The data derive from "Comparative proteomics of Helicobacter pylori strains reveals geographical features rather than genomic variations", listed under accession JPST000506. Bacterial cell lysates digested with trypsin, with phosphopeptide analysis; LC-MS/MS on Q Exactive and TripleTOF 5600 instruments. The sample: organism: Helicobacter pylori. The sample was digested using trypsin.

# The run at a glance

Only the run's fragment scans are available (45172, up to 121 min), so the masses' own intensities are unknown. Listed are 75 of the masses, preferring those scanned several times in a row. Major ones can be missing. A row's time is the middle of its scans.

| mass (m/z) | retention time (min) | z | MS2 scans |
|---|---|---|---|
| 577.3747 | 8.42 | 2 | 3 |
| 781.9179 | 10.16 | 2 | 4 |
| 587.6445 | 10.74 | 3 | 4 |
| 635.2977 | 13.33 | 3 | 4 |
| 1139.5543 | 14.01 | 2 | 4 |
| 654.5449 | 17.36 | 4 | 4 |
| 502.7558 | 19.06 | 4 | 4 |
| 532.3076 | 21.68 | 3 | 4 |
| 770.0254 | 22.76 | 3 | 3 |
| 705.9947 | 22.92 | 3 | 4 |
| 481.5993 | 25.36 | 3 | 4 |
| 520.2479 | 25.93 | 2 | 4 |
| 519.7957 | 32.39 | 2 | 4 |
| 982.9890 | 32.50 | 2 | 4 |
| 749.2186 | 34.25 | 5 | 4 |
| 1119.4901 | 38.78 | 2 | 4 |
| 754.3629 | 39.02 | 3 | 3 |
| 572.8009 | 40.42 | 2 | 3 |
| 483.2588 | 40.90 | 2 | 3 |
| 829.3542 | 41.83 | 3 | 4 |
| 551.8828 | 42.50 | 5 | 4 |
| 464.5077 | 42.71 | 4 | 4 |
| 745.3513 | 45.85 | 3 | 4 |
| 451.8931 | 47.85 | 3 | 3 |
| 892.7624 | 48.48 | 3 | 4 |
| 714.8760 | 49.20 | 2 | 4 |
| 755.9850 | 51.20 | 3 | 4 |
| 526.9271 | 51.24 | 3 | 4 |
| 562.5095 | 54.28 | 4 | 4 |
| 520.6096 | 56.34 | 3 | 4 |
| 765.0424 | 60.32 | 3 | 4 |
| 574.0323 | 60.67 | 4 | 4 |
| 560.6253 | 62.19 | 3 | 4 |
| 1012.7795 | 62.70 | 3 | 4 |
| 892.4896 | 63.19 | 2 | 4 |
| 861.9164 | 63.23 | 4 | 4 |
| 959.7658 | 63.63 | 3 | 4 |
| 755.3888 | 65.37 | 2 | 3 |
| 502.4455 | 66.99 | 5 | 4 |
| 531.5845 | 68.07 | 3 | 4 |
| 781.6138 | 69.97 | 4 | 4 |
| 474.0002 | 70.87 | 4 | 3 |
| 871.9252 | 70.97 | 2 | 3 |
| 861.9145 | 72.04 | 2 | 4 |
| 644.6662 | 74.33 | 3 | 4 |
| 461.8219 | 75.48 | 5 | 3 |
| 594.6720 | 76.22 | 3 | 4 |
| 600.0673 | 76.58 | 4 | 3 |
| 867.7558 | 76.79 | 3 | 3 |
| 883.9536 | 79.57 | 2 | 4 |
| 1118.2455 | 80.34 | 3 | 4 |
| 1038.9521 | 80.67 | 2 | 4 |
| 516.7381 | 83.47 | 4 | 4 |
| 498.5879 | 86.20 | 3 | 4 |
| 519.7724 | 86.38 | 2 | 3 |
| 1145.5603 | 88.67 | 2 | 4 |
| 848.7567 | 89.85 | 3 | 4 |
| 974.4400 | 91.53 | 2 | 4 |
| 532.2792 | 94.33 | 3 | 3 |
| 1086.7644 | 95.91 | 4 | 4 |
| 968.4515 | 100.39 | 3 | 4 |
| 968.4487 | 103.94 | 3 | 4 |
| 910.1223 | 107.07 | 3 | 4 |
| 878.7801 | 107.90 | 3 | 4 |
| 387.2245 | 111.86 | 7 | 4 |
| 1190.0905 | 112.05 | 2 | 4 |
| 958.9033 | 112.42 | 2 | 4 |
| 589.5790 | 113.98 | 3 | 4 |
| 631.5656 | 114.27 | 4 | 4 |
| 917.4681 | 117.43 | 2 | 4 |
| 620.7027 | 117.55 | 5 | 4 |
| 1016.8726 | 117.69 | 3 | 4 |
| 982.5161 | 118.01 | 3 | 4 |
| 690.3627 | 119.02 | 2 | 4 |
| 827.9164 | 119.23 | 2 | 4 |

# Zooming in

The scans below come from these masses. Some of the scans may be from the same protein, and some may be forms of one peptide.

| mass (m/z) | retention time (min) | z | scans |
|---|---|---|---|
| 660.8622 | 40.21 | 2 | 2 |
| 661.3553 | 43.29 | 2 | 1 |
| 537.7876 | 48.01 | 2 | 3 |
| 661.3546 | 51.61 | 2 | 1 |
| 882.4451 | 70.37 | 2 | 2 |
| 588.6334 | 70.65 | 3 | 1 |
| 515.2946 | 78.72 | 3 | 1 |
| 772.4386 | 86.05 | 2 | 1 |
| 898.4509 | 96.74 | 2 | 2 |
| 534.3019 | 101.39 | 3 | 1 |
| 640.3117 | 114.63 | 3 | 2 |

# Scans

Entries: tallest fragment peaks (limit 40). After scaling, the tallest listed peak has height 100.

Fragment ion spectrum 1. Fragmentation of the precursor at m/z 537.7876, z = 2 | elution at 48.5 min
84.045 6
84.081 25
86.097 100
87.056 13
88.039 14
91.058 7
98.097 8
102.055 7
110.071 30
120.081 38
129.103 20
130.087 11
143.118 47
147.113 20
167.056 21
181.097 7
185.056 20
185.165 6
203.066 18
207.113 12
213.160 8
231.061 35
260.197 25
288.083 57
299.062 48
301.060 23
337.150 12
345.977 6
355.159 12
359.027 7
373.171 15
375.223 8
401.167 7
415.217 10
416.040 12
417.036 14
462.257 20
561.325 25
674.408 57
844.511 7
Assignment: DDGILVSDLK
Confidence: almost certain
Explained peaks:
| m/z | ion |
|---|---|
| 147.113 | y1 |
| 260.197 | y2 |
| 375.223 | y3 |
| 462.257 | y4 |
| 561.325 | y5 |
| 674.408 | y6 |
| 844.511 | y8 |
| 231.061 | b2 |
| 288.083 | b3 |
| 401.167 | b4 |
| 129.103 | y1-H2O |
| 130.087 | y1-NH3 |
| 88.039 | a1 |
| 203.066 | a2 |
| 373.171 | a4 |
| 185.165 | int. LV-CO |
| 213.160 | int. LV |
| 415.217 | int. LVSD |
| 84.081 | immonium K-NH3 |
| 86.097 | immonium L/I |

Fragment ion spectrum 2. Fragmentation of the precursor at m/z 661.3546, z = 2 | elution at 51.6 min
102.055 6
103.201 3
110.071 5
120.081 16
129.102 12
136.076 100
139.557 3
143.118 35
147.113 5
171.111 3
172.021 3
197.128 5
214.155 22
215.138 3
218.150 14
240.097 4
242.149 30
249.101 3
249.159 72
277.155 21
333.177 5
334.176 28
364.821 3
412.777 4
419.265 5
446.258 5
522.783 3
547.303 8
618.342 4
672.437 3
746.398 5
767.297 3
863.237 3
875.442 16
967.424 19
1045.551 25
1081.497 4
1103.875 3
Assignment: YLGIEQATLN(deam)AK
Confidence: almost certain
Explained peaks:
| m/z | ion |
|---|---|
| 147.113 | y1 |
| 218.150 | y2 |
| 333.177 | y3 |
| 446.258 | y4 |
| 547.303 | y5 |
| 618.342 | y6 |
| 746.398 | y7 |
| 875.442 | y8 |
| 1045.551 | y10 |
| 277.155 | b2 |
| 334.176 | b3 |
| 129.102 | y1-H2O |
| 249.159 | a2 |
| 143.118 | int. LG-CO |
| 171.111 | int. LG |
| 197.128 | int. TL-H2O |
| 215.138 | int. TL |
| 102.055 | immonium E |
| 136.076 | immonium Y |

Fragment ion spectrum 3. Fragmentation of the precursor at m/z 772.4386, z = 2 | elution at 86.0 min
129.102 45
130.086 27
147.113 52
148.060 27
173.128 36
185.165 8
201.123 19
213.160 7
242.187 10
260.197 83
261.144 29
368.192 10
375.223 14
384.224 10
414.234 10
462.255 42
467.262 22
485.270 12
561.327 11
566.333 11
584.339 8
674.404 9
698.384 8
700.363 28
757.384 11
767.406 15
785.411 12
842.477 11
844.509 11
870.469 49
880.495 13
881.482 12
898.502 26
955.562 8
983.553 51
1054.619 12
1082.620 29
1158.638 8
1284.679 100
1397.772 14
Assignment: SLLRDDGILVSDLK
Confidence: about even
Runners-up: SILRDDGILVSDLK, about even
Explained peaks for the leading candidate:
| m/z | ion |
|---|---|
| 147.113 | y1 |
| 260.197 | y2 |
| 375.223 | y3 |
| 462.255 | y4 |
| 561.327 | y5 |
| 674.404 | y6 |
| 844.509 | y8 |
| 201.123 | b2 |
| 700.363 | b6 |
| 757.384 | b7 |
| 870.469 | b8 |
| 983.553 | b9 |
| 1082.620 | b10 |
| 1284.679 | b12 |
| 1397.772 | b13 |
| 129.102 | y1-H2O |
| 130.086 | y1-NH3 |
| 242.187 | y2-H2O |
| 173.128 | a2 |
| 842.477 | a8 |
| 955.562 | a9 |
| 1054.619 | a10 |
| 185.165 | int. LV-CO |
| 213.160 | int. LV |

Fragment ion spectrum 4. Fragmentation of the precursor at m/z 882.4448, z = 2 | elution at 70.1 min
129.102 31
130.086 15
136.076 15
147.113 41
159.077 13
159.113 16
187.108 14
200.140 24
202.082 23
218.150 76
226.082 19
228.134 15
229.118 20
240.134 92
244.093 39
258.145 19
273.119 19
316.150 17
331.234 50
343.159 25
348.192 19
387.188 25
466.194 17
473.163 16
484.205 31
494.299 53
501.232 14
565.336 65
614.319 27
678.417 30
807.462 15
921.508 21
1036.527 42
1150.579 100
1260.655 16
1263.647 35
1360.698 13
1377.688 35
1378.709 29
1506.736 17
Assignment: ASVENLNDNEIAYIAK
Confidence: almost certain
Explained peaks:
| m/z | ion |
|---|---|
| 147.113 | y1 |
| 218.150 | y2 |
| 331.234 | y3 |
| 494.299 | y4 |
| 565.336 | y5 |
| 678.417 | y6 |
| 807.462 | y7 |
| 921.508 | y8 |
| 1036.527 | y9 |
| 1150.579 | y10 |
| 1263.647 | y11 |
| 1377.688 | y12 |
| 1506.736 | y13 |
| 159.077 | b2 |
| 258.145 | b3 |
| 387.188 | b4 |
| 501.232 | b5 |
| 614.319 | b6 |
| 129.102 | y1-H2O |
| 130.086 | y1-NH3 |
| 200.140 | y2-H2O |
| 240.134 | b3-H2O |
| 484.205 | b5-NH3 |
| 159.113 | int. SV-CO |
| 187.108 | int. SV |
| 226.082 | int. EN-H2O |
| 228.134 | int. NL |
| 229.118 | int. VE |
| 244.093 | int. EN |
| 316.150 | int. SVE |
| 343.159 | int. VEN |
| 348.192 | int. IAY |
| 473.163 | int. NDNE |
| 136.076 | immonium Y |

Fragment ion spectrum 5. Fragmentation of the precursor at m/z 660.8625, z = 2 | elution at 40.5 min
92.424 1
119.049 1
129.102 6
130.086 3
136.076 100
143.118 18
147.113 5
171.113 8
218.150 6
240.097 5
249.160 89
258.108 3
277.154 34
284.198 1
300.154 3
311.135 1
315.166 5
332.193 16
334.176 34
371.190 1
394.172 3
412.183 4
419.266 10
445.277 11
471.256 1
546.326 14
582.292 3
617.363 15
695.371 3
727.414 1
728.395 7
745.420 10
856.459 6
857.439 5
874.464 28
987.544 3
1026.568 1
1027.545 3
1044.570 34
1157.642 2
Against scan 2, this peptide measures about 0.98 Da lighter. Recurring here: scan 2's b2, b3, y1 and y2. Moved by the same mass: scan 2's y3 to 332.193, y4 to 445.277, y5 to 546.326, y6 to 617.363, y7 to 745.420.
Assignment: YLGIEQATLNAK
Confidence: almost certain
Explained peaks:
| m/z | ion |
|---|---|
| 147.113 | y1 |
| 218.150 | y2 |
| 332.193 | y3 |
| 445.277 | y4 |
| 546.326 | y5 |
| 617.363 | y6 |
| 745.420 | y7 |
| 874.464 | y8 |
| 987.544 | y9 |
| 1044.570 | y10 |
| 1157.642 | y11 |
| 277.154 | b2 |
| 334.176 | b3 |
| 129.102 | y1-H2O |
| 130.086 | y1-NH3 |
| 315.166 | y3-NH3 |
| 727.414 | y7-H2O |
| 728.395 | y7-NH3 |
| 856.459 | y8-H2O |
| 857.439 | y8-NH3 |
| 1027.545 | y10-NH3 |
| 249.160 | a2 |
| 143.118 | int. LG-CO |
| 171.113 | int. LG |
| 240.097 | int. EQ-H2O |
| 258.108 | int. EQ |
| 284.198 | int. LGI |
| 300.154 | int. GIE |
| 371.190 | int. IEQ |
| 136.076 | immonium Y |

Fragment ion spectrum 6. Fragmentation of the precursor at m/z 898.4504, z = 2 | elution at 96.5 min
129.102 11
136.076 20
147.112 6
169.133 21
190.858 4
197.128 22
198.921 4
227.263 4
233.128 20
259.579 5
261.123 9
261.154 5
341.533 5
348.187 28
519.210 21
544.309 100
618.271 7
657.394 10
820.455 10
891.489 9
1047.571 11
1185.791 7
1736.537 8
Assignment: VPYEEMGVAYIPVSNK
Confidence: almost certain
Explained peaks:
| m/z | ion |
|---|---|
| 147.112 | y1 |
| 261.154 | y2 |
| 348.187 | y3 |
| 544.309 | y5 |
| 657.394 | y6 |
| 820.455 | y7 |
| 891.489 | y8 |
| 1047.571 | y10 |
| 197.128 | b2 |
| 618.271 | b5 |
| 129.102 | y1-H2O |
| 169.133 | a2 |
| 233.128 | int. PY-CO |
| 261.123 | int. PY |
| 519.210 | int. PYEE |
| 136.076 | immonium Y |

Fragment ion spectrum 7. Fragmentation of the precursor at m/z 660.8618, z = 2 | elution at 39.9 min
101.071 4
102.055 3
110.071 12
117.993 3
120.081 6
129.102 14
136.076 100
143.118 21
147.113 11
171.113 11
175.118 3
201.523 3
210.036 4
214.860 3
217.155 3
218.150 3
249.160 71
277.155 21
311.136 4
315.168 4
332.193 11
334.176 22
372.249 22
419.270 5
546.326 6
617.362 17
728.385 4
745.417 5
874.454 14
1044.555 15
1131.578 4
Same precursor as scan 5. Shared peaks include that scan's b2, b3, y1, y2, y3, y5, y6 and y7.
Assignment: YLGIEQATLNAK
Confidence: almost certain
Explained peaks:
| m/z | ion |
|---|---|
| 147.113 | y1 |
| 218.150 | y2 |
| 332.193 | y3 |
| 546.326 | y5 |
| 617.362 | y6 |
| 745.417 | y7 |
| 277.155 | b2 |
| 334.176 | b3 |
| 129.102 | y1-H2O |
| 315.168 | y3-NH3 |
| 249.160 | a2 |
| 143.118 | int. LG-CO |
| 171.113 | int. LG |
| 101.071 | immonium Q |
| 102.055 | immonium E |
| 136.076 | immonium Y |

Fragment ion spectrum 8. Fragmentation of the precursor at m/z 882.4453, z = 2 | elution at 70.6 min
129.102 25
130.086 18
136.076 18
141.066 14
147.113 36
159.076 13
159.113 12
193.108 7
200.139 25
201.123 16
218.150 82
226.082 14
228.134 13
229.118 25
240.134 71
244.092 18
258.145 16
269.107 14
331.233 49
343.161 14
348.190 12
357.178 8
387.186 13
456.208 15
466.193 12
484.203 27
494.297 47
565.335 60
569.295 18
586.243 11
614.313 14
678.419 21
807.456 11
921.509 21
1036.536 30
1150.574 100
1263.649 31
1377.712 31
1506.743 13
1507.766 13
Same precursor as scan 4. The peaks in common include scan 4's y6, y7, y8, y9, y10, y11, y12 and y13.
Assignment: ASVENLNDNEIAYIAK
Confidence: almost certain
Explained peaks:
| m/z | ion |
|---|---|
| 147.113 | y1 |
| 218.150 | y2 |
| 331.233 | y3 |
| 494.297 | y4 |
| 565.335 | y5 |
| 678.419 | y6 |
| 807.456 | y7 |
| 921.509 | y8 |
| 1036.536 | y9 |
| 1150.574 | y10 |
| 1263.649 | y11 |
| 1377.712 | y12 |
| 1506.743 | y13 |
| 159.076 | b2 |
| 258.145 | b3 |
| 387.186 | b4 |
| 614.313 | b6 |
| 129.102 | y1-H2O |
| 130.086 | y1-NH3 |
| 200.139 | y2-H2O |
| 201.123 | y2-NH3 |
| 141.066 | b2-H2O |
| 240.134 | b3-H2O |
| 484.203 | b5-NH3 |
| 226.082 | int. EN-H2O |
| 228.134 | int. NL |
| 229.118 | int. VE |
| 244.092 | int. EN |
| 343.161 | int. VEN |
| 348.190 | int. IAY |
| 357.178 | int. ENL |
| 136.076 | immonium Y |

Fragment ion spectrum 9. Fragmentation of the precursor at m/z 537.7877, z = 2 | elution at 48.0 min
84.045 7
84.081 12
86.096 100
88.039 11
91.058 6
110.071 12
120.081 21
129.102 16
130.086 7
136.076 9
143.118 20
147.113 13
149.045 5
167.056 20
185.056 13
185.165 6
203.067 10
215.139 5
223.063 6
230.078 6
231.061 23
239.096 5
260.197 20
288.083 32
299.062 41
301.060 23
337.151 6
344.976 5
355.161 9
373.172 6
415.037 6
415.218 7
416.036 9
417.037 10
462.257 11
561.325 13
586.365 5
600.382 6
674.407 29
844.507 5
The same precursor as scan 1. Recurring here: scan 1's b2, b3, y1, y2, y4, y5, y6 and y8.
Assignment: DDGILVSDLK
Confidence: almost certain
Explained peaks:
| m/z | ion |
|---|---|
| 147.113 | y1 |
| 260.197 | y2 |
| 462.257 | y4 |
| 561.325 | y5 |
| 674.407 | y6 |
| 844.507 | y8 |
| 231.061 | b2 |
| 288.083 | b3 |
| 129.102 | y1-H2O |
| 130.086 | y1-NH3 |
| 88.039 | a1 |
| 203.067 | a2 |
| 415.218 | int. LVSD |
| 84.081 | immonium K-NH3 |
| 86.096 | immonium L/I |

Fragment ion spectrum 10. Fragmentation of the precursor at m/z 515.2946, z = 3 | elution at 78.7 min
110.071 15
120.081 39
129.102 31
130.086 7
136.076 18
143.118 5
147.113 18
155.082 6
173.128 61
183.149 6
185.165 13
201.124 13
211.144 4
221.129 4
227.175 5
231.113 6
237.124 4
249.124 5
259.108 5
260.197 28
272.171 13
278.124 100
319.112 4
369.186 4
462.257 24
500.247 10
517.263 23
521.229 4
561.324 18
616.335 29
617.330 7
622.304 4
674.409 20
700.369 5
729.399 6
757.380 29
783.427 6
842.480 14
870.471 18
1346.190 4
Assignment: SLLRDDGILVSDLK
Confidence: about even
Runners-up: SILRDDGILVSDLK, about even
Explained peaks for the leading candidate:
| m/z | ion |
|---|---|
| 147.113 | y1 |
| 260.197 | y2 |
| 462.257 | y4 |
| 561.324 | y5 |
| 674.409 | y6 |
| 201.124 | b2 |
| 700.369 | b6 |
| 757.380 | b7 |
| 870.471 | b8 |
| 129.102 | y1-H2O |
| 130.086 | y1-NH3 |
| 173.128 | a2 |
| 500.247 | int. LRDD |

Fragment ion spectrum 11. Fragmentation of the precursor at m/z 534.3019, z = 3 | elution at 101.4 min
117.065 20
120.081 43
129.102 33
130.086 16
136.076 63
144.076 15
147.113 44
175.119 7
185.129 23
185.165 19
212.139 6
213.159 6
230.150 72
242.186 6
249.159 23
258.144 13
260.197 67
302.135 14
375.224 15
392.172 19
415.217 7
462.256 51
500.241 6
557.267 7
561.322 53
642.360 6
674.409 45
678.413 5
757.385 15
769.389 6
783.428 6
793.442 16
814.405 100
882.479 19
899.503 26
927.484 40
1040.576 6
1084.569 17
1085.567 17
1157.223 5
Assignment: (cam)-SLLRDDGILVSDLK
Confidence: less likely
Runners-up: (cam)-SILRDDGILVSDLK, less likely
Explained peaks for the leading candidate:
| m/z | ion |
|---|---|
| 147.113 | y1 |
| 260.197 | y2 |
| 375.224 | y3 |
| 462.256 | y4 |
| 561.322 | y5 |
| 674.409 | y6 |
| 258.144 | b2 |
| 642.360 | b5 |
| 757.385 | b6 |
| 814.405 | b7 |
| 927.484 | b8 |
| 1040.576 | b9 |
| 129.102 | y1-H2O |
| 130.086 | y1-NH3 |
| 242.186 | y2-H2O |
| 117.065 | a1 |
| 230.150 | a2 |
| 185.165 | int. LV-CO |
| 213.159 | int. LV |
| 302.135 | int. VSD |
| 415.217 | int. LVSD |

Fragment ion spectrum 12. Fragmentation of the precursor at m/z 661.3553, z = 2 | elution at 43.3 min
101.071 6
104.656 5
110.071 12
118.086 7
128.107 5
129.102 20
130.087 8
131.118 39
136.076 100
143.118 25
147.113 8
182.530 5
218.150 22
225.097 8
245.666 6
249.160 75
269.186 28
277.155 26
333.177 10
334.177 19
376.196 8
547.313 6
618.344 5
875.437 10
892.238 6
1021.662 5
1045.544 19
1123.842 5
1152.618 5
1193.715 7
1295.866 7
Same precursor as scan 2, but 8 min earlier. The peaks in common include that scan's b3, y1, y2, y3, y5, y6, y8 and y10.
Assignment: YLGIEQATLN(deam)AK
Confidence: almost certain
Explained peaks:
| m/z | ion |
|---|---|
| 147.113 | y1 |
| 218.150 | y2 |
| 333.177 | y3 |
| 547.313 | y5 |
| 618.344 | y6 |
| 875.437 | y8 |
| 1045.544 | y10 |
| 277.155 | b2 |
| 334.177 | b3 |
| 129.102 | y1-H2O |
| 130.087 | y1-NH3 |
| 249.160 | a2 |
| 101.071 | immonium Q |
| 136.076 | immonium Y |

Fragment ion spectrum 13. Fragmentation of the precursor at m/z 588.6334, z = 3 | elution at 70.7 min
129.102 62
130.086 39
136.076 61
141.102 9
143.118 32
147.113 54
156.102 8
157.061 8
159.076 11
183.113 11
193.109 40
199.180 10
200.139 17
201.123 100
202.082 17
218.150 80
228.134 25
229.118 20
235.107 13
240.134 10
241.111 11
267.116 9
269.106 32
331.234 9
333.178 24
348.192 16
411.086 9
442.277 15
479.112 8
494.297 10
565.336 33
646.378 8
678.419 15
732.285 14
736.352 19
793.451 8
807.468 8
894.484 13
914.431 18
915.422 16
The same neutral mass as scan 8, at another charge and at about the same time. Recurring here: scan 8's b2, y1, y2, y3, y4, y5, y6 and y7.
Assignment: ASVENLNDNEIAYIAK
Confidence: almost certain
Explained peaks:
| m/z | ion |
|---|---|
| 147.113 | y1 |
| 218.150 | y2 |
| 331.234 | y3 |
| 494.297 | y4 |
| 565.336 | y5 |
| 678.419 | y6 |
| 807.468 | y7 |
| 159.076 | b2 |
| 129.102 | y1-H2O |
| 130.086 | y1-NH3 |
| 200.139 | y2-H2O |
| 201.123 | y2-NH3 |
| 240.134 | b3-H2O |
| 228.134 | int. NL |
| 229.118 | int. VE |
| 235.107 | int. AY |
| 348.192 | int. IAY |
| 136.076 | immonium Y |

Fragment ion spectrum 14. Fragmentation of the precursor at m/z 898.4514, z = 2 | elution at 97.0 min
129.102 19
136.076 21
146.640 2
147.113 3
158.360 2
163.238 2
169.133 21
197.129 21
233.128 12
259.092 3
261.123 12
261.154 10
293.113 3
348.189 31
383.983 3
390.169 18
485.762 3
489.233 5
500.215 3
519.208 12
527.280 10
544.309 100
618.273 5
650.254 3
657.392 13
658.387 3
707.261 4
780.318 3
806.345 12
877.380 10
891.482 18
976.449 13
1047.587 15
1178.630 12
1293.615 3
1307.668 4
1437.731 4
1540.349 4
Same precursor as scan 6. The peaks in common include scan 6's b5, y1, y2, y3, y5, y6, y8 and y10.
Assignment: VPYEEMGVAYIPVSNK
Confidence: almost certain
Explained peaks:
| m/z | ion |
|---|---|
| 147.113 | y1 |
| 261.154 | y2 |
| 348.189 | y3 |
| 544.309 | y5 |
| 657.392 | y6 |
| 891.482 | y8 |
| 1047.587 | y10 |
| 1178.630 | y11 |
| 1307.668 | y12 |
| 197.129 | b2 |
| 489.233 | b4 |
| 618.273 | b5 |
| 806.345 | b7 |
| 976.449 | b9 |
| 129.102 | y1-H2O |
| 527.280 | y5-NH3 |
| 169.133 | a2 |
| 233.128 | int. PY-CO |
| 259.092 | int. EE |
| 261.123 | int. PY |
| 293.113 | int. YE |
| 390.169 | int. PYE |
| 519.208 | int. PYEE |
| 650.254 | int. PYEEM |
| 136.076 | immonium Y |

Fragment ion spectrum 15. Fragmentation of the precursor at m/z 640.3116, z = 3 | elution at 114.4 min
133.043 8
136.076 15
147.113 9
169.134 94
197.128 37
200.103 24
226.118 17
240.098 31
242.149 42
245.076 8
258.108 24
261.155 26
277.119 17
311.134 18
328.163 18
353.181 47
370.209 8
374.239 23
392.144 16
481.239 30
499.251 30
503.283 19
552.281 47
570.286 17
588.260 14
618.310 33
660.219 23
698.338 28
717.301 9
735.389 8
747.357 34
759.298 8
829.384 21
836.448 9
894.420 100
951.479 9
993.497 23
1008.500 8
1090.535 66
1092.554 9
Assignment: EQLQAQMPVFEDELNK
Confidence: almost certain
Explained peaks:
| m/z | ion |
|---|---|
| 147.113 | y1 |
| 261.155 | y2 |
| 374.239 | y3 |
| 503.283 | y4 |
| 618.310 | y5 |
| 747.357 | y6 |
| 894.420 | y7 |
| 993.497 | y8 |
| 1090.535 | y9 |
| 258.108 | b2 |
| 499.251 | b4 |
| 570.286 | b5 |
| 698.338 | b6 |
| 829.384 | b7 |
| 240.098 | b2-H2O |
| 353.181 | b3-H2O |
| 481.239 | b4-H2O |
| 552.281 | b5-H2O |
| 169.134 | int. PV-CO |
| 197.128 | int. PV |
| 200.103 | int. QA |
| 242.149 | int. QL |
| 245.076 | int. ED |
| 277.119 | int. FE |
| 328.163 | int. QAQ |
| 370.209 | int. QLQ |
| 392.144 | int. FED |

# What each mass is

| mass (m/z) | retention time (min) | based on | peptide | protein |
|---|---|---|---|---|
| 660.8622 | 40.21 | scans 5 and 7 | YLGIEQATLNAK | Uncharacterized protein (A0A1Q9J8C9) |
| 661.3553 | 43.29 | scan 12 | YLGIEQATLN(deam)AK | Uncharacterized protein (A0A1Q9J8C9) |
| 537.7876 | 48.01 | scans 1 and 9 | DDGILVSDLK | Uncharacterized protein (A0A1Q9J8C9) |
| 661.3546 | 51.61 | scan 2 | YLGIEQATLN(deam)AK | Uncharacterized protein (A0A1Q9J8C9) |
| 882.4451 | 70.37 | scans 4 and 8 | ASVENLNDNEIAYIAK | Uncharacterized protein (A0A1Q9J8C9) |
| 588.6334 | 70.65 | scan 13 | ASVENLNDNEIAYIAK | Uncharacterized protein (A0A1Q9J8C9) |
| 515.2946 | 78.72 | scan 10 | SLLRDDGILVSDLK (I or L uncertain) | Uncharacterized protein (A0A1Q9J8C9) |
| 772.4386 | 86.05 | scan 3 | SLLRDDGILVSDLK (I or L uncertain) | Uncharacterized protein (A0A1Q9J8C9) |
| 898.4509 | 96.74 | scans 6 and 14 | VPYEEMGVAYIPVSNK | Uncharacterized protein (A0A1Q9J8C9) |
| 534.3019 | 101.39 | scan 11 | (cam)-SLLRDDGILVSDLK (only a guess) | Uncharacterized protein (A0A1Q9J8C9), if the peptide is right |
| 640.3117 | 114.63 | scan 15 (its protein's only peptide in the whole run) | EQLQAQMPVFEDELNK | ATP F0F1 synthase subunit B (A0A2T6SUK7) (rests on one peptide) |

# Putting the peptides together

- Scans 1, 2, 3, 4, 5, 6, 7, 8, 9, 10, 12, 13 and 14: 5 peptides of Uncharacterized protein (BIZ48_06295, A0A1Q9J8C9). These scans cover residues 23-36, 55-82 and 160-175 of its 188 residues. Scan 11 may belong here too.